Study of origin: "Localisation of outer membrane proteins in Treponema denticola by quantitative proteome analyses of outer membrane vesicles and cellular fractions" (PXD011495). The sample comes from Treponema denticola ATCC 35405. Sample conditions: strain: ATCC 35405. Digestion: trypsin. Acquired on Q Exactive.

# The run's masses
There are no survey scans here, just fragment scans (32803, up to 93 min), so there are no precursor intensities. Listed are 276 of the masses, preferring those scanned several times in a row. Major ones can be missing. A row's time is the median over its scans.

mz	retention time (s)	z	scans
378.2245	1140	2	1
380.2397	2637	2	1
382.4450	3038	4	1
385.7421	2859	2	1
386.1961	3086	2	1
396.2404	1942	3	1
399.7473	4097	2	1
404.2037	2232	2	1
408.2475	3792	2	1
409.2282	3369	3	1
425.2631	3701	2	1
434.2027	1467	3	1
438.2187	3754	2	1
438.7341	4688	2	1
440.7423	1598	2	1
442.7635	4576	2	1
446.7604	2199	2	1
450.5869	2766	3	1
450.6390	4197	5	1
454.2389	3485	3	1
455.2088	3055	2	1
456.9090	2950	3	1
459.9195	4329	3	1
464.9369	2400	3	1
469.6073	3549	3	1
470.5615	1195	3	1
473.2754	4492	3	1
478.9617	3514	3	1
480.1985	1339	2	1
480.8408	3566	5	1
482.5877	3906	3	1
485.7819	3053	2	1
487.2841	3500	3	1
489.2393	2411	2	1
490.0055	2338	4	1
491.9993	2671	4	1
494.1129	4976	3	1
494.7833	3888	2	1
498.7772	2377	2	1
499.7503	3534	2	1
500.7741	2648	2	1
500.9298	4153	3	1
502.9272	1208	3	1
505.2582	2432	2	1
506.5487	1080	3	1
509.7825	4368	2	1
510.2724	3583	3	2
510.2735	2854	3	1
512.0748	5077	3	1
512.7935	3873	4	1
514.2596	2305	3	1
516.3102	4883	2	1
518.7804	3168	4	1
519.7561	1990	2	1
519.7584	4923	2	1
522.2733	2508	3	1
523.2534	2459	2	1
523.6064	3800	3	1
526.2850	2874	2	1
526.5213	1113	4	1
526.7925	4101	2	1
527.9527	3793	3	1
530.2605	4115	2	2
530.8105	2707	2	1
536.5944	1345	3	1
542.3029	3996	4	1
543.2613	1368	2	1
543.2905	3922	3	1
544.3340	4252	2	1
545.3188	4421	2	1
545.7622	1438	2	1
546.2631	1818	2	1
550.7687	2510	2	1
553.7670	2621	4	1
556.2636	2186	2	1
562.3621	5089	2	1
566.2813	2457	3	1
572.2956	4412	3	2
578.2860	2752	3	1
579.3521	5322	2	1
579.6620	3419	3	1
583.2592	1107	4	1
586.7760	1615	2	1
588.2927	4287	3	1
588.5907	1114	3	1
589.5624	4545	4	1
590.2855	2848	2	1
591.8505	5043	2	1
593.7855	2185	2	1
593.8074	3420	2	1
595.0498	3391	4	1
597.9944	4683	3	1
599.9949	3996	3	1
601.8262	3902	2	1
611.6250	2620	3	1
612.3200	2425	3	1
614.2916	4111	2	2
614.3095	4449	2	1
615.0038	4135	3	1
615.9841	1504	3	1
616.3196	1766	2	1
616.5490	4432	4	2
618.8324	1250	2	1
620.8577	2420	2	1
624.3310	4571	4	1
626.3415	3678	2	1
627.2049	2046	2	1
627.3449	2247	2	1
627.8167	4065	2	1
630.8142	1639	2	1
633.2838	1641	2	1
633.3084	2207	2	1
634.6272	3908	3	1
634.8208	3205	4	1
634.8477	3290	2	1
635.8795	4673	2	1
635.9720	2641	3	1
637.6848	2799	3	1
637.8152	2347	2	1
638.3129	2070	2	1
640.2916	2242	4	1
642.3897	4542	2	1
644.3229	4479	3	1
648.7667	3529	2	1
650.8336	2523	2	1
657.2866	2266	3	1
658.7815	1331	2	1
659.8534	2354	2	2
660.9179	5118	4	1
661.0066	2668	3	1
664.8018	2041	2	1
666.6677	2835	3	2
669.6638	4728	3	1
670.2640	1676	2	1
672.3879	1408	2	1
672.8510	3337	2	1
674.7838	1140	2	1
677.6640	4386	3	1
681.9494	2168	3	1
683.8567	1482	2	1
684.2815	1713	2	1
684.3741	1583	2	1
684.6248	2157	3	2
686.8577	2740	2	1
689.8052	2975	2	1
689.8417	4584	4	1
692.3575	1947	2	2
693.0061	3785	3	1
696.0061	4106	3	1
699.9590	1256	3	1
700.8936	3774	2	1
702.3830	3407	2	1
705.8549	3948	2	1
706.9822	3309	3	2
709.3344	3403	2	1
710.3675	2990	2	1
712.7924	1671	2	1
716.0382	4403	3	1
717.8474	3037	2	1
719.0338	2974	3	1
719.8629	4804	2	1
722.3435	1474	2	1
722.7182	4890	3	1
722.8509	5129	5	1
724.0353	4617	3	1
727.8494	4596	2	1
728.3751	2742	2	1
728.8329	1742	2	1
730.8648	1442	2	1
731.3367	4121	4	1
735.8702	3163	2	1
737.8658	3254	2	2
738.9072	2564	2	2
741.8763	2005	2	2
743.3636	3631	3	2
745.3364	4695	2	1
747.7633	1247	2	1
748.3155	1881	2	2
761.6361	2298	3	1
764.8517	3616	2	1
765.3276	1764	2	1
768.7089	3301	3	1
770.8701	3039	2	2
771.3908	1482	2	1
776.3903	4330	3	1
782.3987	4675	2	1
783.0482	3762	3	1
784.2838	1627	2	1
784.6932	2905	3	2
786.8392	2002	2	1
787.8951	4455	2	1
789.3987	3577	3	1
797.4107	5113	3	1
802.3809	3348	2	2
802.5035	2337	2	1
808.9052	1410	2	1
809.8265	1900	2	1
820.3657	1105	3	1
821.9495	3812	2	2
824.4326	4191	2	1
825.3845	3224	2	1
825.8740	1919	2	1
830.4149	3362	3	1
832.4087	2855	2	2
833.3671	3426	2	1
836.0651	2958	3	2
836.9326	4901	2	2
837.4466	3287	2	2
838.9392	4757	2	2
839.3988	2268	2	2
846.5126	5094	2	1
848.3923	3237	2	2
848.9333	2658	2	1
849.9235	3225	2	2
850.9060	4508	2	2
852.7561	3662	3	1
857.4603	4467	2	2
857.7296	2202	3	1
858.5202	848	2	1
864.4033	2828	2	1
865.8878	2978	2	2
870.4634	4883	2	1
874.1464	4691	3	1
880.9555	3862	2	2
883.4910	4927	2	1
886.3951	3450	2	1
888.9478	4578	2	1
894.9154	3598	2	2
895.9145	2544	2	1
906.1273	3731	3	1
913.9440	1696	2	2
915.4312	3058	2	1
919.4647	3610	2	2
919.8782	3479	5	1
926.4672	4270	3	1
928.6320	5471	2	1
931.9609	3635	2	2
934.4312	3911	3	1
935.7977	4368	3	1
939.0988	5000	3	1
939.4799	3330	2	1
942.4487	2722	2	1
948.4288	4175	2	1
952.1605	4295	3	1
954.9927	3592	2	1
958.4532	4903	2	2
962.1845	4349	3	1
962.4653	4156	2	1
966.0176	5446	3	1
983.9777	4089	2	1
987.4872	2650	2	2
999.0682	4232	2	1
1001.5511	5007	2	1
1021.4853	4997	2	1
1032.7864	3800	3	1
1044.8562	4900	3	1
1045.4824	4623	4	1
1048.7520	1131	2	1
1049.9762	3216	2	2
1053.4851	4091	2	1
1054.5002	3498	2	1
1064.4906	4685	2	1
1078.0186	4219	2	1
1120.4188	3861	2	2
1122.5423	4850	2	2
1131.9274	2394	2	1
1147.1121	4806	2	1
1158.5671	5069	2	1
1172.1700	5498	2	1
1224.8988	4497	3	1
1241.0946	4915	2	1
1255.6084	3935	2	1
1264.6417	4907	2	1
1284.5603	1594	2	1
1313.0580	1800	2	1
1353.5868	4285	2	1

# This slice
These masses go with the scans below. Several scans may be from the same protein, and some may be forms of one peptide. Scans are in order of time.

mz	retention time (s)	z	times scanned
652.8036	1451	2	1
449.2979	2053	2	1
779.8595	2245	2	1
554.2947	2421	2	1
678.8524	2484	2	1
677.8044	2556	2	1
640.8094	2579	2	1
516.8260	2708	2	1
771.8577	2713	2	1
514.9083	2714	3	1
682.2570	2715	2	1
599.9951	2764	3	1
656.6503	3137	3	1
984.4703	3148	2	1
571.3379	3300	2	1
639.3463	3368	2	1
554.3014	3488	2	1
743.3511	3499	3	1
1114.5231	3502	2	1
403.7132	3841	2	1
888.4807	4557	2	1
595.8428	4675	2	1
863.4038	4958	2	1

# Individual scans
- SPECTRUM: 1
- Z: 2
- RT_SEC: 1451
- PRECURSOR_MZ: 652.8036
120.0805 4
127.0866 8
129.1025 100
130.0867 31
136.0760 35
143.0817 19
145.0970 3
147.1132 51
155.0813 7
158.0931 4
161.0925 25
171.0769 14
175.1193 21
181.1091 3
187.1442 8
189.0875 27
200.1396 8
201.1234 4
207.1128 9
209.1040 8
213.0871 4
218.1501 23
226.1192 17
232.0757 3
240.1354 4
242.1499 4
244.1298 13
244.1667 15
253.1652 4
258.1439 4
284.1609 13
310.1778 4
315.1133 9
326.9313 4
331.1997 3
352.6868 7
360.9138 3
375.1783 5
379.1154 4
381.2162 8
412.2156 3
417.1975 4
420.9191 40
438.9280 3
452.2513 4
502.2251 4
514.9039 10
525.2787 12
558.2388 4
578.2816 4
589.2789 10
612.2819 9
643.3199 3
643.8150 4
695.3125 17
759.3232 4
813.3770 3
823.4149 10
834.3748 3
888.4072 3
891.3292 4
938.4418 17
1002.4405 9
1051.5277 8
Candidate sequences:
1) STLDKM[+15.9949]C[+57.0215]AYAK picked at isotope +1 [confident, 99%]
Source protein: Bifunctional 2-aminoethylphosphonate cytidylyltransferase/aminotransferase (pntC, Q73MU2)
Peak identities: 147.1132 [y1]; 218.1501 [y2]; 381.2162 [y3]; 452.2513 [y4]; 612.2819 [y5]; 759.3232 [y6]; 1002.4405 [y8]; 189.0875 [b2]; 417.1975 [b4]; 129.1025 [y1-H2O]; 130.0867 [y1-NH3]; 200.1396 [y2-H2O]; 201.1234 [y2-NH3]; 823.4149 [y7-CH4SO]; 938.4418 [y8-CH4SO]; 1051.5277 [y9-CH4SO]; 171.0769 [b2-H2O]; 284.1609 [b3-H2O]; 161.0925 [a2]; 136.0760 [imm Y]

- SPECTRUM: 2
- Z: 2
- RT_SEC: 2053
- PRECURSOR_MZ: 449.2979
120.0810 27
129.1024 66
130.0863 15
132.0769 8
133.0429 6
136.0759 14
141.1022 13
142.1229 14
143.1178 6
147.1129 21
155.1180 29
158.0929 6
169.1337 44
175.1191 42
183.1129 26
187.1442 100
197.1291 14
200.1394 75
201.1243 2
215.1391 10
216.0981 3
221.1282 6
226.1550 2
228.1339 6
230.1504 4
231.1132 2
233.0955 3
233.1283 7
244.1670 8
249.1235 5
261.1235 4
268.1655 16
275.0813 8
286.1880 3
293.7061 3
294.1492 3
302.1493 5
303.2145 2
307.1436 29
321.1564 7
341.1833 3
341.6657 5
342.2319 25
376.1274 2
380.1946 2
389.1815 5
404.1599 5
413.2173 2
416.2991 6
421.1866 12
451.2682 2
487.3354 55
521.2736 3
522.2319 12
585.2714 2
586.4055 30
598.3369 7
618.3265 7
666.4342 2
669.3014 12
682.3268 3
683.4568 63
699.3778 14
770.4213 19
Candidate sequences:
1) TIPVAIKR [confident, 99%]
Source protein: Bifunctional 2-aminoethylphosphonate cytidylyltransferase/aminotransferase (pntC, Q73MU2)
Peak identities: 175.1191 [y1]; 303.2145 [y2]; 416.2991 [y3]; 487.3354 [y4]; 586.4055 [y5]; 293.7061 [y5 2+]; 683.4568 [y6]; 342.2319 [y6 2+]; 215.1391 [b2]; 158.0929 [y1-NH3]; 286.1880 [y2-NH3]; 666.4342 [y6-NH3]; 197.1291 [b2-H2O]; 187.1442 [a2]; 268.1655 [internal PVA]

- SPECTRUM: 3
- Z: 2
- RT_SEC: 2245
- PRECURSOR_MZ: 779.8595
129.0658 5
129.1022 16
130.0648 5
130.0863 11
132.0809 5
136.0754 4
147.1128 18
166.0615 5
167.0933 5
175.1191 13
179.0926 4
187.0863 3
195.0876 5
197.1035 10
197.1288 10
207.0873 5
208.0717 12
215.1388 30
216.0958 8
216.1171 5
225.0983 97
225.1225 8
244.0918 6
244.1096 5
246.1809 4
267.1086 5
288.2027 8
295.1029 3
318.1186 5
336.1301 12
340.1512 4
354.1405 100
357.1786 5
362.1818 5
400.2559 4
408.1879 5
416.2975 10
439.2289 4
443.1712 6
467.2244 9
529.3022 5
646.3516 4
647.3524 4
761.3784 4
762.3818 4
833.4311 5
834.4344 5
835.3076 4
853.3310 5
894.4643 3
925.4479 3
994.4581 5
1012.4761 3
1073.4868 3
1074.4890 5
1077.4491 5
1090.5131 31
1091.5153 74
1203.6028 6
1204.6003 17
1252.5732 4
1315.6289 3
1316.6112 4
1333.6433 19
Candidate sequences:
1) EIDNEDHLEM[+15.9949]AVK [fairly confident, 90%]
Source protein: Bifunctional 2-aminoethylphosphonate cytidylyltransferase/aminotransferase (pntC, Q73MU2)
Peak identities: 147.1128 [y1]; 246.1809 [y2]; 853.3310 [b7]; 129.1022 [y1-H2O]; 130.0863 [y1-NH3]; 400.2559 [y4-CH4SO]; 529.3022 [y5-CH4SO]; 894.4643 [y8-CH4SO]; 1252.5732 [y11-CH4SO]; 225.1225 [b2-H2O]; 340.1512 [b3-H2O]; 835.3076 [b7-H2O]; 1077.4491 [b9-H2O]; 215.1388 [a2]

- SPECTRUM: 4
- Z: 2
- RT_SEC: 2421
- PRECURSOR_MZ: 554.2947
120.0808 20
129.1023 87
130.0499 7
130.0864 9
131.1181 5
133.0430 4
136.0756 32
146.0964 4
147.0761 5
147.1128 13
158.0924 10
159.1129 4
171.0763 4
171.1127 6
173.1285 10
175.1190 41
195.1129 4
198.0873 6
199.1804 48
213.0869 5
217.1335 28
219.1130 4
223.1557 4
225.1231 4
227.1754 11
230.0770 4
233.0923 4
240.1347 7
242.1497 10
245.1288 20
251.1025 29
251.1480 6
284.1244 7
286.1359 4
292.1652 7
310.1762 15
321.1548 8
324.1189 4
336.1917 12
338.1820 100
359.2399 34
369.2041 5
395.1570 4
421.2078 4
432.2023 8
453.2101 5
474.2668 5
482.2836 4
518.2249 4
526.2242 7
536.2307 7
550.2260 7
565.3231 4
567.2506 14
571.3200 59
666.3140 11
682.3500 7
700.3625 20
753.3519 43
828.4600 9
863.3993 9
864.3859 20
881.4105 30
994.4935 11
Candidate sequences:
1) ILQSVNDYR [confident, 99%]
Source protein: Hemerythrin-related protein (TDE_1013, Q73NY7)
Peak identities: 175.1190 [y1]; 338.1820 [y2]; 453.2101 [y3]; 567.2506 [y4]; 666.3140 [y5]; 753.3519 [y6]; 881.4105 [y7]; 994.4935 [y8]; 227.1754 [b2]; 158.0924 [y1-NH3]; 321.1548 [y2-NH3]; 550.2260 [y4-NH3]; 863.3993 [y7-H2O]; 864.3859 [y7-NH3]; 432.2023 [y7-H2O 2+]; 199.1804 [a2]; 230.0770 [internal ND]; 242.1497 [internal LQ]; 136.0756 [imm Y]

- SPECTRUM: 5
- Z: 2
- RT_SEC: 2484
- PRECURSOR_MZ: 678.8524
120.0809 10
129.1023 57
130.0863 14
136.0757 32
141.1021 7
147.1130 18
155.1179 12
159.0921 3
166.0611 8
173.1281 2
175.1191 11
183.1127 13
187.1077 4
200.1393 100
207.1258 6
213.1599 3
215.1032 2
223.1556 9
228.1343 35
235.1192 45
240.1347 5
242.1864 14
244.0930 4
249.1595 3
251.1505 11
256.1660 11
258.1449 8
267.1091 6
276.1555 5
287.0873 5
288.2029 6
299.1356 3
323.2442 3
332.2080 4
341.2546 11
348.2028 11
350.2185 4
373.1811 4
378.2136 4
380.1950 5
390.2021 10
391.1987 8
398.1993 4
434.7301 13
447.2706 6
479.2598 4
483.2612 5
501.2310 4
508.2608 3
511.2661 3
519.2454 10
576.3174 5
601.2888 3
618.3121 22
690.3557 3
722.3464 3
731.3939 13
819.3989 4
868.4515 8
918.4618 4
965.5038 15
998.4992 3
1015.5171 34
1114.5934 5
Candidate sequences:
1) NIYPHIVENEK picked at isotope +1 [confident, 99%]
Source protein: Bifunctional 2-aminoethylphosphonate cytidylyltransferase/aminotransferase (pntC, Q73MU2)
Peak identities: 147.1130 [y1]; 276.1555 [y2]; 390.2021 [y3]; 519.2454 [y4]; 618.3121 [y5]; 731.3939 [y6]; 868.4515 [y7]; 434.7301 [y7 2+]; 965.5038 [y8]; 483.2612 [y8 2+]; 228.1343 [b2]; 391.1987 [b3]; 129.1023 [y1-H2O]; 130.0863 [y1-NH3]; 258.1449 [y2-H2O]; 501.2310 [y4-H2O]; 601.2888 [y5-NH3]; 200.1393 [a2]; 207.1258 [internal PH-CO]; 213.1599 [internal IV]; 223.1556 [internal HI-CO]; 235.1192 [internal PH]; 244.0930 [internal EN]; 251.1505 [internal HI]; 348.2028 [internal PHI]; 350.2185 [internal HIV]; 447.2706 [internal PHIV]; 479.2598 [internal HIVE]; 511.2661 [internal IYPH]; 576.3174 [internal PHIVE]; 690.3557 [internal PHIVEN]; 136.0757 [imm Y]

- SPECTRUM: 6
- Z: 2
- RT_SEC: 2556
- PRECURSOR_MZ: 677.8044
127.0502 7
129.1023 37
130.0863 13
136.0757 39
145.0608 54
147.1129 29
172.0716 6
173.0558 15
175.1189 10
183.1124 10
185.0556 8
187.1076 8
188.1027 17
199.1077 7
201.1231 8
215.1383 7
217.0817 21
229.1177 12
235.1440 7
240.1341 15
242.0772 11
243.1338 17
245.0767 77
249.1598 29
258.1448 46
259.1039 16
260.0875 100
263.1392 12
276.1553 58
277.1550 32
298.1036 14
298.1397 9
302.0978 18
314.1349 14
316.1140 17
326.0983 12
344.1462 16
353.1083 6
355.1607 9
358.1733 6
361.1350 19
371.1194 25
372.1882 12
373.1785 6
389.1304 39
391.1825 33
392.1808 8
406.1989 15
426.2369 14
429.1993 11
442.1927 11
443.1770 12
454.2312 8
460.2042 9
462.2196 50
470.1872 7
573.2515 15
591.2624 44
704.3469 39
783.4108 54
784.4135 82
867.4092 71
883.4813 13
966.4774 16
Candidate sequences:
1) SGDEVYLEADEK [confident, 99%]
Source protein: Bifunctional 2-aminoethylphosphonate cytidylyltransferase/aminotransferase (pntC, Q73MU2)
Peak identities: 147.1129 [y1]; 276.1553 [y2]; 391.1825 [y3]; 462.2196 [y4]; 591.2624 [y5]; 704.3469 [y6]; 867.4092 [y7]; 966.4774 [y8]; 145.0608 [b2]; 260.0875 [b3]; 389.1304 [b4]; 129.1023 [y1-H2O]; 130.0863 [y1-NH3]; 258.1448 [y2-H2O]; 573.2515 [y5-H2O]; 127.0502 [b2-H2O]; 242.0772 [b3-H2O]; 371.1194 [b4-H2O]; 470.1872 [b5-H2O]; 361.1350 [a4]; 173.0558 [internal GD]; 201.1231 [internal EV-CO]; 215.1383 [internal LE-CO]; 217.0817 [internal DE-CO]; 229.1177 [internal EV]; 235.1440 [internal VY-CO]; 243.1338 [internal LE]; 245.0767 [internal DE]; 249.1598 [internal YL-CO]; 263.1392 [internal VY]; 277.1550 [internal YL]; 298.1036 [internal EAD-H2O]; 302.0978 [internal GDE]; 316.1140 [internal EAD]; 344.1462 [internal DEV]; 392.1808 [internal EVY]; 406.1989 [internal YLE]; 429.1993 [internal LEAD]; 136.0757 [imm Y]

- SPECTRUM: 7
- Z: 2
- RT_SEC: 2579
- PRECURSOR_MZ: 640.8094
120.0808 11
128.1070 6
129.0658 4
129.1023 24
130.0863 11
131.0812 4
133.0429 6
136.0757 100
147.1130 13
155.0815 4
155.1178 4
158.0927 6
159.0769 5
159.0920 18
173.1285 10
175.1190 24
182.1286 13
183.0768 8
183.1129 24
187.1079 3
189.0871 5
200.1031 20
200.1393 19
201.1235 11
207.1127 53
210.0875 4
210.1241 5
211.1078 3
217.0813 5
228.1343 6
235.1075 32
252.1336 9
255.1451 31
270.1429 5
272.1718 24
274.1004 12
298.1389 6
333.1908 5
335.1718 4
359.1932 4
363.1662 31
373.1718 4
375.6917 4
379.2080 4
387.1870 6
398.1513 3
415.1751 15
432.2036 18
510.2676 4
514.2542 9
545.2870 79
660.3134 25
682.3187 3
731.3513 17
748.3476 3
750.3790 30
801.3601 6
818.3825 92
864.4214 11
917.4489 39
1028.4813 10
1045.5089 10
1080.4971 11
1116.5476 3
Candidate sequences:
1) YAQVSADIC[+57.0215]PR picked at isotope +1 [confident, 99%]
Source protein: Bifunctional 2-aminoethylphosphonate cytidylyltransferase/aminotransferase (pntC, Q73MU2)
Peak identities: 175.1190 [y1]; 272.1718 [y2]; 432.2036 [y3]; 545.2870 [y4]; 660.3134 [y5]; 731.3513 [y6]; 818.3825 [y7]; 917.4489 [y8]; 1045.5089 [y9]; 1116.5476 [y10]; 235.1075 [b2]; 363.1662 [b3]; 158.0927 [y1-NH3]; 255.1451 [y2-NH3]; 415.1751 [y3-NH3]; 801.3601 [y7-NH3]; 1028.4813 [y9-NH3]; 514.2542 [y9-H2O 2+]; 207.1127 [a2]; 335.1718 [a3]; 131.0812 [internal SA-CO]; 159.0769 [internal SA]; 187.1079 [internal VS]; 200.1031 [internal AQ]; 200.1393 [internal QV-CO]; 228.1343 [internal QV]; 373.1718 [internal VSAD]; 387.1870 [internal SADI]; 133.0429 [imm C(cam)]; 136.0757 [imm Y]

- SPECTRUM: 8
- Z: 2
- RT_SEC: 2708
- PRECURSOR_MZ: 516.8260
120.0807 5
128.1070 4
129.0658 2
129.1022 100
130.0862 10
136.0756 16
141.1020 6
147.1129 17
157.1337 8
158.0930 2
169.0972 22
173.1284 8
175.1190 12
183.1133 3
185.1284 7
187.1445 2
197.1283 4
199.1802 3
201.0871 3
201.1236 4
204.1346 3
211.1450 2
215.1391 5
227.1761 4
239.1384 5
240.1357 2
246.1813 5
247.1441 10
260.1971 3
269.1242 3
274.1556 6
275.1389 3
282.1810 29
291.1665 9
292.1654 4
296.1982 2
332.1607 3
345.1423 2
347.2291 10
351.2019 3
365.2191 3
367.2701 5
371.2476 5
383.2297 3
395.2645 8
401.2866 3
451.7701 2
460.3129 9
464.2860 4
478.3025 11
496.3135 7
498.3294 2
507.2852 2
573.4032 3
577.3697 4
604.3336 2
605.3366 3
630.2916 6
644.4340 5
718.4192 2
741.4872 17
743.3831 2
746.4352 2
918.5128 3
Candidate sequences:
1) KYPAIITVK [confident, 99%]
Source protein: Bifunctional 2-aminoethylphosphonate cytidylyltransferase/aminotransferase (pntC, Q73MU2)
Peak identities: 147.1129 [y1]; 246.1813 [y2]; 347.2291 [y3]; 460.3129 [y4]; 573.4032 [y5]; 644.4340 [y6]; 741.4872 [y7]; 371.2476 [y7 2+]; 292.1654 [b2]; 129.1022 [y1-H2O]; 130.0862 [y1-NH3]; 274.1556 [b2-H2O]; 275.1389 [b2-NH3]; 282.1810 [internal PAI]; 332.1607 [internal YPA]; 395.2645 [internal PAII]; 496.3135 [internal PAIIT]; 136.0756 [imm Y]

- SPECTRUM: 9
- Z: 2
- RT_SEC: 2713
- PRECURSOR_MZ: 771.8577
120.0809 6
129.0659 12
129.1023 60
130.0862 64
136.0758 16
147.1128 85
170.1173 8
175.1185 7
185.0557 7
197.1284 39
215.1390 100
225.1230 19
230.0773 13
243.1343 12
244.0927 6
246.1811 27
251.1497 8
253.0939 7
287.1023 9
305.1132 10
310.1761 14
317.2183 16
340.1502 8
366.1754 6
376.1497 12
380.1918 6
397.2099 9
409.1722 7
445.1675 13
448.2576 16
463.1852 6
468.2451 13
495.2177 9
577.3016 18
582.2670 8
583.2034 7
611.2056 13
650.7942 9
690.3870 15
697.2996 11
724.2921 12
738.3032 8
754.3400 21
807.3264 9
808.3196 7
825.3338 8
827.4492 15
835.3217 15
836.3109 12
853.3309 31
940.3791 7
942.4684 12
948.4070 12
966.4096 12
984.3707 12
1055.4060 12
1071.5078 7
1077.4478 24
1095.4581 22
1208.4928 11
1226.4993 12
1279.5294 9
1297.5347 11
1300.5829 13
Relative to scan 3, the neutral mass is about 16.00 Da lighter. Shared peaks include that scan's b7, y1 and y2.
Candidate sequences:
1) EIDNEDHLEMAVK [confident, 99%]
Source protein: Bifunctional 2-aminoethylphosphonate cytidylyltransferase/aminotransferase (pntC, Q73MU2)
Peak identities: 147.1128 [y1]; 246.1811 [y2]; 317.2183 [y3]; 448.2576 [y4]; 577.3016 [y5]; 690.3870 [y6]; 827.4492 [y7]; 942.4684 [y8]; 1071.5078 [y9]; 1300.5829 [y11]; 650.7942 [y11 2+]; 243.1343 [b2]; 853.3309 [b7]; 966.4096 [b8]; 1095.4581 [b9]; 1226.4993 [b10]; 1297.5347 [b11]; 129.1023 [y1-H2O]; 130.0862 [y1-NH3]; 225.1230 [b2-H2O]; 340.1502 [b3-H2O]; 835.3217 [b7-H2O]; 836.3109 [b7-NH3]; 948.4070 [b8-H2O]; 1077.4478 [b9-H2O]; 1208.4928 [b10-H2O]; 1279.5294 [b11-H2O]; 215.1390 [a2]; 825.3338 [a7]; 230.0773 [internal DN]; 244.0927 [internal NE]; 251.1497 [internal HL]; 253.0939 [internal DH]; 366.1754 [internal DHL]; 380.1918 [internal HLE]; 495.2177 [internal EDHL]

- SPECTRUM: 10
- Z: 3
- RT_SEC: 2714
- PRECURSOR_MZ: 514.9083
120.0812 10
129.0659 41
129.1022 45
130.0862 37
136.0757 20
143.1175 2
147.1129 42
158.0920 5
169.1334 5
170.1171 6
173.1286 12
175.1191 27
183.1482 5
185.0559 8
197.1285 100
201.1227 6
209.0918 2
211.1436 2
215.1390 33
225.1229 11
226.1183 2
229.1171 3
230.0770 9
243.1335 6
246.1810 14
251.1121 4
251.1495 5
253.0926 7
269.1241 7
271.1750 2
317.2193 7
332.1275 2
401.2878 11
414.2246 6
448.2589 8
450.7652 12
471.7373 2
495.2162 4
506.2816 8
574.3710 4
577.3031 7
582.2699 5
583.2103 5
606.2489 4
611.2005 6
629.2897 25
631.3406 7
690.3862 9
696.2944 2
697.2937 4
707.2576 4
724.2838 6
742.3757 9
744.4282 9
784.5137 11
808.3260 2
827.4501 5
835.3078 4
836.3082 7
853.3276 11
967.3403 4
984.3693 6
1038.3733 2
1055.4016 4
The same neutral mass as scan 9, in a different charge state and at about the same time. Shared peaks include scan 9's b7, y1, y2, y3, y4, y5, y6 and y7.
Candidate sequences:
1) EIDNEDHLEMAVK [confident, 99%]
Source protein: Bifunctional 2-aminoethylphosphonate cytidylyltransferase/aminotransferase (pntC, Q73MU2)
Peak identities: 147.1129 [y1]; 246.1810 [y2]; 317.2193 [y3]; 448.2589 [y4]; 577.3031 [y5]; 690.3862 [y6]; 827.4501 [y7]; 414.2246 [y7 2+]; 471.7373 [y8 2+]; 243.1335 [b2]; 853.3276 [b7]; 129.1022 [y1-H2O]; 130.0862 [y1-NH3]; 225.1229 [b2-H2O]; 835.3078 [b7-H2O]; 836.3082 [b7-NH3]; 215.1390 [a2]; 332.1275 [internal EMA]; 495.2162 [internal EDHL]

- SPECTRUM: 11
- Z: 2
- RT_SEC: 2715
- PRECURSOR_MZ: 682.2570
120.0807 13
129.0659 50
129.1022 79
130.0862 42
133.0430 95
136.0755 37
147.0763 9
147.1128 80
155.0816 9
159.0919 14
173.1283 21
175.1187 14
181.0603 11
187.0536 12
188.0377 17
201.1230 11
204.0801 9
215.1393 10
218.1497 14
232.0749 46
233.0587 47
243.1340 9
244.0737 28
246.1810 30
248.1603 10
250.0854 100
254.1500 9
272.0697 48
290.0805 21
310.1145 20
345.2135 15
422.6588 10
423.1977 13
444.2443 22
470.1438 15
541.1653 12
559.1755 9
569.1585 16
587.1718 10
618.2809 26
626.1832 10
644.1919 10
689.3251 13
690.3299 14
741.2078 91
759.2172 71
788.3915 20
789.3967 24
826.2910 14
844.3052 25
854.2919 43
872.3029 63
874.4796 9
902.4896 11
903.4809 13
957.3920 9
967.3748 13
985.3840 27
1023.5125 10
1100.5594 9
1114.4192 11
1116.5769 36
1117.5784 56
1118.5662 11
Candidate sequences:
1) EC[+57.0215]C[+57.0215]HGDLLEC[+57.0215]A [confident, 99%]
Peak identities: 250.0854 [y2]; 290.0805 [b2]; 587.1718 [b4]; 644.1919 [b5]; 759.2172 [b6]; 872.3029 [b7]; 985.3840 [b8]; 1114.4192 [b9]; 232.0749 [y2-H2O]; 272.0697 [b2-H2O]; 569.1585 [b4-H2O]; 626.1832 [b5-H2O]; 741.2078 [b6-H2O]; 854.2919 [b7-H2O]; 967.3748 [b8-H2O]; 559.1755 [a4]; 844.3052 [a7]; 957.3920 [a8]; 310.1145 [internal HGD]; 423.1977 [internal HGDL]; 470.1438 [internal C[+57.0215]HGD]; 133.0430 [imm C(cam)]

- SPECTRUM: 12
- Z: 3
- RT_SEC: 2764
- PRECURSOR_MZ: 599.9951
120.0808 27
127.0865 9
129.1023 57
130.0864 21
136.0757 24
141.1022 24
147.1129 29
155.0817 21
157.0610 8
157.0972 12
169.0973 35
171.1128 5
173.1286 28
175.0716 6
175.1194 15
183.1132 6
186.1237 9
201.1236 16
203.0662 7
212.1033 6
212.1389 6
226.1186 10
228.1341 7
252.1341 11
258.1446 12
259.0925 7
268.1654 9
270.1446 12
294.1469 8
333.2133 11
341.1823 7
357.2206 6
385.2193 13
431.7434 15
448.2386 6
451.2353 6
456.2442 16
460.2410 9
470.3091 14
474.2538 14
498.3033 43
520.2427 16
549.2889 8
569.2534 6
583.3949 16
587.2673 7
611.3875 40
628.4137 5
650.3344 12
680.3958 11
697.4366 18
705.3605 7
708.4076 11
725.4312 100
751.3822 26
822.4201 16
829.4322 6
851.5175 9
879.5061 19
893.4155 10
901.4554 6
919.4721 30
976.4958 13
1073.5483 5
Candidate sequences:
1) REVLLNPGPATTTDSVK [confident, 99%]
Source protein: Bifunctional 2-aminoethylphosphonate cytidylyltransferase/aminotransferase (pntC, Q73MU2)
Peak identities: 147.1129 [y1]; 333.2133 [y3]; 448.2386 [y4]; 549.2889 [y5]; 650.3344 [y6]; 751.3822 [y7]; 822.4201 [y8]; 919.4721 [y9]; 460.2410 [y9 2+]; 976.4958 [y10]; 1073.5483 [y11]; 385.2193 [b3]; 498.3033 [b4]; 611.3875 [b5]; 725.4312 [b6]; 879.5061 [b8]; 129.1023 [y1-H2O]; 130.0864 [y1-NH3]; 901.4554 [y9-H2O]; 451.2353 [y9-H2O 2+]; 708.4076 [b6-NH3]; 431.7434 [b8-NH3 2+]; 357.2206 [a3]; 470.3091 [a4]; 583.3949 [a5]; 697.4366 [a6]; 127.0865 [internal PG-CO]; 141.1022 [internal PA-CO]; 155.0817 [internal PG]; 169.0973 [internal PA]; 175.0716 [internal DS-CO]; 203.0662 [internal DS]; 212.1033 [internal NP]; 226.1186 [internal GPA]; 228.1341 [internal LN]; 252.1341 [internal PGP]; 270.1446 [internal PAT]; 587.2673 [internal PATTTD]

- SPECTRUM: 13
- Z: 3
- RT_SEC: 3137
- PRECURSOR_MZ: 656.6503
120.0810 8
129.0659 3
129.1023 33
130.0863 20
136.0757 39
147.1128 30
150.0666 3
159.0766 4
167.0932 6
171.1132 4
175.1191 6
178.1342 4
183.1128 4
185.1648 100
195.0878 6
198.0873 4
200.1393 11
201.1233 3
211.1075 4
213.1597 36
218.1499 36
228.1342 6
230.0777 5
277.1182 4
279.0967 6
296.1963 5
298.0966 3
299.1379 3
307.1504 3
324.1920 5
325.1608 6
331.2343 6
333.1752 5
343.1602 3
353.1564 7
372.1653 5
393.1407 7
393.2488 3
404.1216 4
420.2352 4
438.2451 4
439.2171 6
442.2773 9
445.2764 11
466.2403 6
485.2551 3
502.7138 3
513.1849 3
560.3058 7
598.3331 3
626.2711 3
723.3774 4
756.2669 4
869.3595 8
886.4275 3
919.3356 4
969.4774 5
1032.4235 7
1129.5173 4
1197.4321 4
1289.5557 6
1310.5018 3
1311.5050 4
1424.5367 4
Candidate sequences:
1) IVIGTGHC[+57.0215]NEYYDNLAK picked at isotope +1 [confident, 99%]
Source protein: Bifunctional 2-aminoethylphosphonate cytidylyltransferase/aminotransferase (pntC, Q73MU2)
Peak identities: 147.1128 [y1]; 218.1499 [y2]; 331.2343 [y3]; 445.2764 [y4]; 560.3058 [y5]; 886.4275 [y7]; 1129.5173 [y9]; 1289.5557 [y10]; 213.1597 [b2]; 129.1023 [y1-H2O]; 130.0863 [y1-NH3]; 200.1393 [y2-H2O]; 201.1233 [y2-NH3]; 185.1648 [a2]; 159.0766 [internal GT]; 167.0932 [internal GH-CO]; 171.1132 [internal IG]; 195.0878 [internal GH]; 228.1342 [internal NL]; 230.0777 [internal DN]; 279.0967 [internal YD]; 298.0966 [internal HC[+57.0215]]; 343.1602 [internal DNL]; 353.1564 [internal GTGH]; 393.1407 [internal YDN]; 404.1216 [internal C[+57.0215]NE]; 136.0757 [imm Y]

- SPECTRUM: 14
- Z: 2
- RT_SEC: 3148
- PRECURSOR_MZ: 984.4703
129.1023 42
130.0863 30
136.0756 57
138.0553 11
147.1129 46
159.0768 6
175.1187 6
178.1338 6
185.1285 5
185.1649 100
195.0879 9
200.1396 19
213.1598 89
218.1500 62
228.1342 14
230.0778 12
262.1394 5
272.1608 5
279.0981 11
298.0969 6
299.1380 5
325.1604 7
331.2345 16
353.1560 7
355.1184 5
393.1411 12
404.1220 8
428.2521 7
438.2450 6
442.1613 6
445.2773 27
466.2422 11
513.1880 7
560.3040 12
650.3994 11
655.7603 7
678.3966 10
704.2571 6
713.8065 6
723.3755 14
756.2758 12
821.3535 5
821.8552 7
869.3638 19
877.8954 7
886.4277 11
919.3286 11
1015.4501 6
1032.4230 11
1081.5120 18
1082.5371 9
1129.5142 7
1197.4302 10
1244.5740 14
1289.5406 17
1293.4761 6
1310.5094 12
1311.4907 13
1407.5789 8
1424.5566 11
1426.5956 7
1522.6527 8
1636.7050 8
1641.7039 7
Candidate sequences:
1) IVIGTGHC[+57.0215]NEYYDNLAK picked at isotope +1 [confident, 99%]
Source protein: Bifunctional 2-aminoethylphosphonate cytidylyltransferase/aminotransferase (pntC, Q73MU2)
Peak identities: 147.1129 [y1]; 218.1500 [y2]; 331.2345 [y3]; 445.2773 [y4]; 560.3040 [y5]; 723.3755 [y6]; 886.4277 [y7]; 1129.5142 [y9]; 1289.5406 [y10]; 1426.5956 [y11]; 713.8065 [y11 2+]; 1641.7039 [y14]; 821.3535 [y14 2+]; 877.8954 [y15 2+]; 213.1598 [b2]; 678.3966 [b7]; 1081.5120 [b10]; 1244.5740 [b11]; 1522.6527 [b13]; 1636.7050 [b14]; 129.1023 [y1-H2O]; 130.0863 [y1-NH3]; 200.1396 [y2-H2O]; 428.2521 [y4-NH3]; 185.1649 [a2]; 650.3994 [a7]; 159.0768 [internal GT]; 185.1285 [internal LA]; 195.0879 [internal GH]; 228.1342 [internal NL]; 230.0778 [internal DN]; 272.1608 [internal IGT]; 279.0981 [internal YD]; 298.0969 [internal HC[+57.0215]]; 353.1560 [internal GTGH]; 355.1184 [internal GHC[+57.0215]]; 393.1411 [internal YDN]; 404.1220 [internal C[+57.0215]NE]; 442.1613 [internal YYD]; 136.0756 [imm Y]; 821.8552 [y14 2+ isotope]

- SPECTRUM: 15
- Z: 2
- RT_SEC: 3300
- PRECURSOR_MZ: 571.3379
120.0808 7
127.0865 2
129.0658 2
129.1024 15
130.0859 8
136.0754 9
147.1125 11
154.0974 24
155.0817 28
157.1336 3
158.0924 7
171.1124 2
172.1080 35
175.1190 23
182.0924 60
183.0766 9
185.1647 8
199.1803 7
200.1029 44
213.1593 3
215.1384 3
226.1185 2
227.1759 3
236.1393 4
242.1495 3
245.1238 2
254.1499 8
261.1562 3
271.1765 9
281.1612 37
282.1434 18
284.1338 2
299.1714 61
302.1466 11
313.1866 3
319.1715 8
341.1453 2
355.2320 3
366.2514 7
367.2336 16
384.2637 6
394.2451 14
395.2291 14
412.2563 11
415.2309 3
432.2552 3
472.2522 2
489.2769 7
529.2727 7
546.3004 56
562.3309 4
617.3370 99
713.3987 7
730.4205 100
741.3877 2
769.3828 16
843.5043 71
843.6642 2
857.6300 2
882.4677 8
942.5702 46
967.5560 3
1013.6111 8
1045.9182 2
Candidate sequences:
1) QAVILAGGLGSR [confident, 99%]
Source protein: Bifunctional 2-aminoethylphosphonate cytidylyltransferase/aminotransferase (pntC, Q73MU2)
Peak identities: 175.1190 [y1]; 319.1715 [y3]; 432.2552 [y4]; 489.2769 [y5]; 546.3004 [y6]; 617.3370 [y7]; 730.4205 [y8]; 843.5043 [y9]; 942.5702 [y10]; 1013.6111 [y11]; 200.1029 [b2]; 299.1714 [b3]; 412.2563 [b4]; 967.5560 [b11]; 158.0924 [y1-NH3]; 245.1238 [y2-NH3]; 302.1466 [y3-NH3]; 415.2309 [y4-NH3]; 472.2522 [y5-NH3]; 529.2727 [y6-NH3]; 713.3987 [y8-NH3]; 182.0924 [b2-H2O]; 183.0766 [b2-NH3]; 281.1612 [b3-H2O]; 282.1434 [b3-NH3]; 394.2451 [b4-H2O]; 395.2291 [b4-NH3]; 172.1080 [a2]; 271.1765 [a3]; 384.2637 [a4]; 562.3309 [precursor-H2O 2+]; 129.0658 [internal AG]; 171.1124 [internal AV]; 185.1647 [internal VI-CO]; 199.1803 [internal IL-CO]; 213.1593 [internal VI]; 227.1759 [internal IL]; 242.1495 [internal LAG]; 355.2320 [internal ILAG]

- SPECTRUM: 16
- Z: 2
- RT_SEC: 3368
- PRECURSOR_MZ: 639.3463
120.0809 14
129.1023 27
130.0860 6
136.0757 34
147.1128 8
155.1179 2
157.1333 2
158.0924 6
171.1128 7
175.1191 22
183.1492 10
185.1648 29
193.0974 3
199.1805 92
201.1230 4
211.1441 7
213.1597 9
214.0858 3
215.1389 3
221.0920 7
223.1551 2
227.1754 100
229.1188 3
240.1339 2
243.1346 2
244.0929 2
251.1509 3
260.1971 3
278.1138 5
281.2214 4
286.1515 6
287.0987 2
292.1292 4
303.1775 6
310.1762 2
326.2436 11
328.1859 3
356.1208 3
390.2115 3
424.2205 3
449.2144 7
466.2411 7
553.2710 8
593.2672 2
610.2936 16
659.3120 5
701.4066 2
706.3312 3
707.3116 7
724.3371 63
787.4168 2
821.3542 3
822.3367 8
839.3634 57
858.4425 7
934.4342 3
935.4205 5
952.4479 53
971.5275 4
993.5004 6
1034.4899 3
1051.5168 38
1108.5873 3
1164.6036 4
Candidate sequences:
1) LLVIDNGSYGAR [confident, 99%]
Source protein: Bifunctional 2-aminoethylphosphonate cytidylyltransferase/aminotransferase (pntC, Q73MU2)
Peak identities: 175.1191 [y1]; 303.1775 [y3]; 466.2411 [y4]; 553.2710 [y5]; 610.2936 [y6]; 724.3371 [y7]; 839.3634 [y8]; 952.4479 [y9]; 1051.5168 [y10]; 1164.6036 [y11]; 227.1754 [b2]; 326.2436 [b3]; 158.0924 [y1-NH3]; 286.1515 [y3-NH3]; 449.2144 [y4-NH3]; 593.2672 [y6-NH3]; 706.3312 [y7-H2O]; 707.3116 [y7-NH3]; 821.3542 [y8-H2O]; 822.3367 [y8-NH3]; 934.4342 [y9-H2O]; 935.4205 [y9-NH3]; 1034.4899 [y10-NH3]; 199.1805 [a2]; 185.1648 [internal LV-CO]; 193.0974 [internal YG-CO]; 201.1230 [internal ID-CO]; 213.1597 [internal LV]; 221.0920 [internal YG]; 229.1188 [internal ID]; 287.0987 [internal DNG]; 292.1292 [internal YGA]; 328.1859 [internal VID]; 136.0757 [imm Y]

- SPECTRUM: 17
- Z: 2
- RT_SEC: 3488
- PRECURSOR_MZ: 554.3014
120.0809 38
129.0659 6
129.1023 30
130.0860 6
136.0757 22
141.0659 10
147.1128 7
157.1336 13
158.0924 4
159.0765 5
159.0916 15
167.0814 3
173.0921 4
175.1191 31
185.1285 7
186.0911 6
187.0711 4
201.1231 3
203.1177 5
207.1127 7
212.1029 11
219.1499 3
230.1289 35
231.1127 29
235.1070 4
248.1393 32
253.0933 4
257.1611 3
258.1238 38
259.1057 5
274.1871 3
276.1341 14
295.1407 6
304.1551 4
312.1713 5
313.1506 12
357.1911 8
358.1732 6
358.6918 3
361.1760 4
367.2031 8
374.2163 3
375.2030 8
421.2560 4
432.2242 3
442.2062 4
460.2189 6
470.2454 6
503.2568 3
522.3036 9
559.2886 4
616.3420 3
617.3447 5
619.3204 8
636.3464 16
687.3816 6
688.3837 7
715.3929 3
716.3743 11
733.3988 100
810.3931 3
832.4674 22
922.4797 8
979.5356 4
Candidate sequences:
1) QFVPNTFVR [confident, 99%]
Source protein: Hemerythrin-related protein (TDE_1013, Q73NY7)
Peak identities: 175.1191 [y1]; 274.1871 [y2]; 421.2560 [y3]; 522.3036 [y4]; 636.3464 [y5]; 733.3988 [y6]; 367.2031 [y6 2+]; 832.4674 [y7]; 979.5356 [y8]; 276.1341 [b2]; 375.2030 [b3]; 158.0924 [y1-NH3]; 257.1611 [y2-NH3]; 619.3204 [y5-NH3]; 715.3929 [y6-H2O]; 716.3743 [y6-NH3]; 358.6918 [y6-NH3 2+]; 258.1238 [b2-H2O]; 259.1057 [b2-NH3]; 357.1911 [b3-H2O]; 358.1732 [b3-NH3]; 248.1393 [a2]; 212.1029 [internal PN]; 295.1407 [internal PNT-H2O]; 313.1506 [internal PNT]; 460.2189 [internal PNTF]; 559.2886 [internal PNTFV]; 120.0809 [imm F]

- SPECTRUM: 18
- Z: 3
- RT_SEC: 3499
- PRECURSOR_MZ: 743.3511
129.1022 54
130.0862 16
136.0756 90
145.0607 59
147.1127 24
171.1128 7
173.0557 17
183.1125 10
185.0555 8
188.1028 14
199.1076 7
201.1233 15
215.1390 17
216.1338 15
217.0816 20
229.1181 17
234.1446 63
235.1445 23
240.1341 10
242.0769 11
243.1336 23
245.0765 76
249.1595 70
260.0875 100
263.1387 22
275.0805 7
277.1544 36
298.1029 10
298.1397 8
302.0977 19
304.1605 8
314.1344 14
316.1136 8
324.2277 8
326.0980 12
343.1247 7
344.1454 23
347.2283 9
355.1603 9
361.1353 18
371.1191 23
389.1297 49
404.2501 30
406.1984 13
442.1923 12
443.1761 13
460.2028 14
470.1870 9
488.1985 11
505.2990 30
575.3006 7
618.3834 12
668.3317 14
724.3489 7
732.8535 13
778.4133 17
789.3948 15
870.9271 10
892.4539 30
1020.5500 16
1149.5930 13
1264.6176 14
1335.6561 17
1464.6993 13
Relative to scan 6, this peptide measures about 873.44 Da heavier. Recurring here: scan 6's b2, b3, b4 and y1. Moved by the same mass: scan 6's y2 to 1149.5930 (y10 here), y3 to 1264.6176 (y11 here), y4 to 1335.6561 (y12 here), y5 to 1464.6993 (y13 here).
Candidate sequences:
1) SGDEVYLEADEKNC[+57.0215]LTGLSK [confident, 99%]
Source protein: Bifunctional 2-aminoethylphosphonate cytidylyltransferase/aminotransferase (pntC, Q73MU2)
Peak identities: 147.1127 [y1]; 234.1446 [y2]; 347.2283 [y3]; 404.2501 [y4]; 505.2990 [y5]; 618.3834 [y6]; 778.4133 [y7]; 892.4539 [y8]; 1020.5500 [y9]; 1149.5930 [y10]; 575.3006 [y10 2+]; 1264.6176 [y11]; 1335.6561 [y12]; 668.3317 [y12 2+]; 1464.6993 [y13]; 732.8535 [y13 2+]; 789.3948 [y14 2+]; 870.9271 [y15 2+]; 145.0607 [b2]; 260.0875 [b3]; 389.1297 [b4]; 488.1985 [b5]; 129.1022 [y1-H2O]; 130.0862 [y1-NH3]; 216.1338 [y2-H2O]; 242.0769 [b3-H2O]; 371.1191 [b4-H2O]; 470.1870 [b5-H2O]; 361.1353 [a4]; 460.2028 [a5]; 171.1128 [internal GL]; 173.0557 [internal GD]; 183.1125 [internal LS-H2O]; 201.1233 [internal LS]; 215.1390 [internal LT]; 217.0816 [internal DE-CO]; 229.1181 [internal EV]; 235.1445 [internal VY-CO]; 243.1336 [internal LE]; 245.0765 [internal DE]; 249.1595 [internal YL-CO]; 263.1387 [internal VY]; 275.0805 [internal NC[+57.0215]]; 277.1544 [internal YL]; 298.1029 [internal EAD-H2O]; 302.0977 [internal GDE]; 316.1136 [internal EAD]; 344.1454 [internal DEV]; 406.1984 [internal YLE]; 136.0756 [imm Y]

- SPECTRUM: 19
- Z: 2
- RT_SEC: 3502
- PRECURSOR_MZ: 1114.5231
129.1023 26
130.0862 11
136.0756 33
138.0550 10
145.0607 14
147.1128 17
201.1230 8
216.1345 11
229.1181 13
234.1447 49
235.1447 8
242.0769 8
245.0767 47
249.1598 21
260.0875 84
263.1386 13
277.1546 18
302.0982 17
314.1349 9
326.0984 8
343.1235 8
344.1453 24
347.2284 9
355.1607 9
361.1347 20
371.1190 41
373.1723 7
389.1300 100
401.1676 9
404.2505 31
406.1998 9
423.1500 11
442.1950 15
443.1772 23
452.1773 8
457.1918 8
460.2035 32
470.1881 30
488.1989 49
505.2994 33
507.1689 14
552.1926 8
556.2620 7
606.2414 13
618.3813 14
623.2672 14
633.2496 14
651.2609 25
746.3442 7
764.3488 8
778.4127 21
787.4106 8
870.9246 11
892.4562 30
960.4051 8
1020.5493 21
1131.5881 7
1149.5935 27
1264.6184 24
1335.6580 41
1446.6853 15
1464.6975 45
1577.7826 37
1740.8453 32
Same neutral mass as scan 18, at another charge and at about the same time. The peaks in common include that scan's y7, y8, y9, y10, y11, y12, y13 and y15 2+.
Candidate sequences:
1) SGDEVYLEADEKNC[+57.0215]LTGLSK [confident, 99%]
Source protein: Bifunctional 2-aminoethylphosphonate cytidylyltransferase/aminotransferase (pntC, Q73MU2)
Peak identities: 147.1128 [y1]; 234.1447 [y2]; 347.2284 [y3]; 404.2505 [y4]; 505.2994 [y5]; 618.3813 [y6]; 778.4127 [y7]; 892.4562 [y8]; 1020.5493 [y9]; 1149.5935 [y10]; 1264.6184 [y11]; 1335.6580 [y12]; 1464.6975 [y13]; 1577.7826 [y14]; 1740.8453 [y15]; 870.9246 [y15 2+]; 145.0607 [b2]; 260.0875 [b3]; 389.1300 [b4]; 488.1989 [b5]; 651.2609 [b6]; 764.3488 [b7]; 129.1023 [y1-H2O]; 130.0862 [y1-NH3]; 216.1345 [y2-H2O]; 1131.5881 [y10-H2O]; 1446.6853 [y13-H2O]; 242.0769 [b3-H2O]; 371.1190 [b4-H2O]; 470.1881 [b5-H2O]; 633.2496 [b6-H2O]; 361.1347 [a4]; 460.2035 [a5]; 623.2672 [a6]; 201.1230 [internal LS]; 229.1181 [internal EV]; 235.1447 [internal VY-CO]; 245.0767 [internal DE]; 249.1598 [internal YL-CO]; 263.1386 [internal VY]; 277.1546 [internal YL]; 302.0982 [internal GDE]; 344.1453 [internal DEV]; 355.1607 [internal DEK-H2O]; 373.1723 [internal DEK]; 401.1676 [internal GDEV]; 406.1998 [internal YLE]; 136.0756 [imm Y]

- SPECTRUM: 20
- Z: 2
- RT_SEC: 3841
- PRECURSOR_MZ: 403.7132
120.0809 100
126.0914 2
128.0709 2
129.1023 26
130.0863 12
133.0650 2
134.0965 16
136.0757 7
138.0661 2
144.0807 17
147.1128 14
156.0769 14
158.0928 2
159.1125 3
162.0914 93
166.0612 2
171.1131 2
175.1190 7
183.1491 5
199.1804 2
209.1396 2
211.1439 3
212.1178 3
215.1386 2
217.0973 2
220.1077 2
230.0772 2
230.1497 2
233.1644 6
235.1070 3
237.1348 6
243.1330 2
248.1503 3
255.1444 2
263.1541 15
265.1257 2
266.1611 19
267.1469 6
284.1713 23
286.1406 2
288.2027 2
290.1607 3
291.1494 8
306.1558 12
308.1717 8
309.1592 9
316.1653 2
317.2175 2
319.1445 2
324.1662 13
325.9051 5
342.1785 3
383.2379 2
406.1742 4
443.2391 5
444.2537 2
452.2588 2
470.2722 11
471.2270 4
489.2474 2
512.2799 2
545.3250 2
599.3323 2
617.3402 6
Candidate sequences: no peptide assigned

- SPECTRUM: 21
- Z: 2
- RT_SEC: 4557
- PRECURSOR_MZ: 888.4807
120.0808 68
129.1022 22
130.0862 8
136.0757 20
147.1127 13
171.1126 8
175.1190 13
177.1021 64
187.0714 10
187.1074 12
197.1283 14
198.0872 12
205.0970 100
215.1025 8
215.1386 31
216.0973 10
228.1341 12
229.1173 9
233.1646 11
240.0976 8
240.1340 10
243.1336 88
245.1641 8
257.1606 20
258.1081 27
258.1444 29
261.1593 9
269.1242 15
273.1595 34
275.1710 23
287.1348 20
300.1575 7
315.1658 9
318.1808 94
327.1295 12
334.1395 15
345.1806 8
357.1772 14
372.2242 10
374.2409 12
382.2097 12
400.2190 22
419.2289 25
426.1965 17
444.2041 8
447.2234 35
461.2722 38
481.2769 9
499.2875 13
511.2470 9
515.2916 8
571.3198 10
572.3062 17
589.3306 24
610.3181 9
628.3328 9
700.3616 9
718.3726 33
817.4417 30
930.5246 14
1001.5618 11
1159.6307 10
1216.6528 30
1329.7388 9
Candidate sequences:
1) GFLEIGGTAIVEQSVQK [confident, 99%]
Source protein: Bifunctional 2-aminoethylphosphonate cytidylyltransferase/aminotransferase (pntC, Q73MU2)
Peak identities: 147.1127 [y1]; 275.1710 [y2]; 374.2409 [y3]; 461.2722 [y4]; 589.3306 [y5]; 718.3726 [y6]; 817.4417 [y7]; 930.5246 [y8]; 1001.5618 [y9]; 1159.6307 [y11]; 1216.6528 [y12]; 1329.7388 [y13]; 205.0970 [b2]; 318.1808 [b3]; 447.2234 [b4]; 129.1022 [y1-H2O]; 130.0862 [y1-NH3]; 257.1606 [y2-H2O]; 258.1444 [y2-NH3]; 571.3198 [y5-H2O]; 572.3062 [y5-NH3]; 700.3616 [y6-H2O]; 177.1021 [a2]; 419.2289 [a4]; 171.1126 [internal IG]; 187.1074 [internal SV]; 198.0872 [internal QS-H2O]; 215.1386 [internal LE-CO]; 216.0973 [internal QS]; 228.1341 [internal VQ]; 229.1173 [internal VE]; 233.1646 [internal FL-CO]; 240.0976 [internal EQ-H2O]; 243.1336 [internal LE]; 258.1081 [internal EQ]; 261.1593 [internal FL]; 287.1348 [internal GGTA]; 300.1575 [internal EIG]; 315.1658 [internal QSV]; 357.1772 [internal VEQ]; 120.0808 [imm F]

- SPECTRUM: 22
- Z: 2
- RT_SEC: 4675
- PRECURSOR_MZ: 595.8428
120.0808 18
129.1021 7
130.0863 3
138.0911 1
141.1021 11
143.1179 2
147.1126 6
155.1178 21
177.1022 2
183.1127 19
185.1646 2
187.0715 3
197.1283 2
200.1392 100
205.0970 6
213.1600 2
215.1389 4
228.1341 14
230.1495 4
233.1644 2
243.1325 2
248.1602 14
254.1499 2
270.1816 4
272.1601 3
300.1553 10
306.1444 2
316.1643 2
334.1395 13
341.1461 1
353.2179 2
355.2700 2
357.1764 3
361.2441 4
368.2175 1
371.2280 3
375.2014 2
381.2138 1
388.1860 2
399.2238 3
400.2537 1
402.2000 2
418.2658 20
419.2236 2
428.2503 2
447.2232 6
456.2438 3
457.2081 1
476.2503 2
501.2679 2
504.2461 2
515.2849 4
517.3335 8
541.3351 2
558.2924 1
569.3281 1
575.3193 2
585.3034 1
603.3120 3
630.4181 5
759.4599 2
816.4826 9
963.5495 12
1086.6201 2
Candidate sequences:
1) NIFGELVGITK [confident, 99%]
Source protein: Bifunctional 2-aminoethylphosphonate cytidylyltransferase/aminotransferase (pntC, Q73MU2)
Peak identities: 147.1126 [y1]; 248.1602 [y2]; 361.2441 [y3]; 418.2658 [y4]; 517.3335 [y5]; 630.4181 [y6]; 759.4599 [y7]; 816.4826 [y8]; 963.5495 [y9]; 228.1341 [b2]; 375.2014 [b3]; 129.1021 [y1-H2O]; 130.0863 [y1-NH3]; 230.1495 [y2-H2O]; 400.2537 [y4-H2O]; 371.2280 [y7-H2O 2+]; 200.1392 [a2]; 177.1022 [internal FG-CO]; 185.1646 [internal LV-CO]; 187.0715 [internal GE]; 197.1283 [internal IT-H2O]; 205.0970 [internal FG]; 213.1600 [internal LV]; 215.1389 [internal IT]; 243.1325 [internal EL]; 254.1499 [internal GIT-H2O]; 270.1816 [internal LVG]; 272.1601 [internal GIT]; 300.1553 [internal GEL]; 334.1395 [internal FGE]; 399.2238 [internal GELV]; 447.2232 [internal IFGE]; 120.0808 [imm F]

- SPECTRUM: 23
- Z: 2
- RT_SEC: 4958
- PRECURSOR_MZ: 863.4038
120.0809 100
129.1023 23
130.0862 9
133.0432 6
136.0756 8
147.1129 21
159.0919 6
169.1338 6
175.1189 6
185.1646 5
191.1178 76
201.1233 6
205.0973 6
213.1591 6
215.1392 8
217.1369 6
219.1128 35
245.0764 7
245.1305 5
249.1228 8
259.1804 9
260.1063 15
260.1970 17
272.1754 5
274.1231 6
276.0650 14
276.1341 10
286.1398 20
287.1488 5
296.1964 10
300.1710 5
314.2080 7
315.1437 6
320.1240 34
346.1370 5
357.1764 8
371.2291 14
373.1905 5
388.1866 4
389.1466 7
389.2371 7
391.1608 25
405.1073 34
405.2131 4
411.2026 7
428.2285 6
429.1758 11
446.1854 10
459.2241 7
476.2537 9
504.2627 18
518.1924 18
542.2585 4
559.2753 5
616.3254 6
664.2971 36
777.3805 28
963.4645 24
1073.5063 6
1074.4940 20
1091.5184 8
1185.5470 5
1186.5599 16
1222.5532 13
Candidate sequences:
1) AFGDLMQWLC[+57.0215]DELK [confident, 99%]
Source protein: Bifunctional 2-aminoethylphosphonate cytidylyltransferase/aminotransferase (pntC, Q73MU2)
Peak identities: 147.1129 [y1]; 260.1970 [y2]; 389.2371 [y3]; 504.2627 [y4]; 664.2971 [y5]; 777.3805 [y6]; 963.4645 [y7]; 1091.5184 [y8]; 219.1128 [b2]; 276.1341 [b3]; 391.1608 [b4]; 129.1023 [y1-H2O]; 130.0862 [y1-NH3]; 371.2291 [y3-H2O]; 1073.5063 [y8-H2O]; 1074.4940 [y8-NH3]; 191.1178 [a2]; 205.0973 [internal FG]; 217.1369 [internal LM-CO]; 245.0764 [internal DE]; 245.1305 [internal LM]; 260.1063 [internal MQ]; 272.1754 [internal WL-CO]; 274.1231 [internal LC[+57.0215]]; 276.0650 [internal C[+57.0215]D]; 286.1398 [internal GDL]; 287.1488 [internal QW-CO]; 300.1710 [internal WL]; 315.1437 [internal QW]; 320.1240 [internal FGD]; 373.1905 [internal LMQ]; 389.1466 [internal LC[+57.0215]D]; 405.1073 [internal C[+57.0215]DE]; 428.2285 [internal QWL]; 446.1854 [internal MQW]; 518.1924 [internal LC[+57.0215]DE]; 120.0809 [imm F]; 133.0432 [imm C(cam)]; 159.0919 [imm W]

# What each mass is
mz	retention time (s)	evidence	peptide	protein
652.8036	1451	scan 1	STLDKM[+15.9949]C[+57.0215]AYAK picked at isotope +1	pntC
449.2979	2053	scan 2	TIPVAIKR	pntC
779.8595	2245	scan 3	EIDNEDHLEM[+15.9949]AVK	pntC
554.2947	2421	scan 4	ILQSVNDYR	Hemerythrin-related protein (Q73NY7)
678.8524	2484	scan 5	NIYPHIVENEK picked at isotope +1	pntC
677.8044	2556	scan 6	SGDEVYLEADEK	pntC
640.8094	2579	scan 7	YAQVSADIC[+57.0215]PR picked at isotope +1	pntC
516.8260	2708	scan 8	KYPAIITVK	pntC
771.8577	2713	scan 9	EIDNEDHLEMAVK	pntC
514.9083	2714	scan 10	EIDNEDHLEMAVK	pntC
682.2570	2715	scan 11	EC[+57.0215]C[+57.0215]HGDLLEC[+57.0215]A	-
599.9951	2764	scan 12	REVLLNPGPATTTDSVK	pntC
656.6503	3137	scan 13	IVIGTGHC[+57.0215]NEYYDNLAK picked at isotope +1	pntC
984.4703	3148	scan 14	IVIGTGHC[+57.0215]NEYYDNLAK picked at isotope +1	pntC
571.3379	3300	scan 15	QAVILAGGLGSR	pntC
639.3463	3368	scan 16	LLVIDNGSYGAR	pntC
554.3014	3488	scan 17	QFVPNTFVR	Hemerythrin-related protein (Q73NY7)
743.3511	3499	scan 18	SGDEVYLEADEKNC[+57.0215]LTGLSK	pntC
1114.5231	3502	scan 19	SGDEVYLEADEKNC[+57.0215]LTGLSK	pntC
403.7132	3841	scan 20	unknown	-
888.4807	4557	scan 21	GFLEIGGTAIVEQSVQK	pntC
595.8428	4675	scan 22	NIFGELVGITK	pntC
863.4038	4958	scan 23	AFGDLMQWLC[+57.0215]DELK	pntC

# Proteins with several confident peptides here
- Scans 1, 2, 3, 5, 6, 7, 8, 9, 10, 12, 13, 14, 15, 16, 18, 19, 21, 22 and 23: 15 peptides of Bifunctional 2-aminoethylphosphonate cytidylyltransferase/aminotransferase (pntC, Q73MU2). These scans cover residues 4-15, 26-42, 51-76, 134-153, 160-170, 174-184, 205-212, 220-243, 249-276, 279-292 and 332-343 of its 616 residues.
- Scans 4 and 17: 2 peptides of Hemerythrin-related protein (TDE_1013, Q73NY7). These scans cover residues 91-99 and 103-111 of its 137 residues.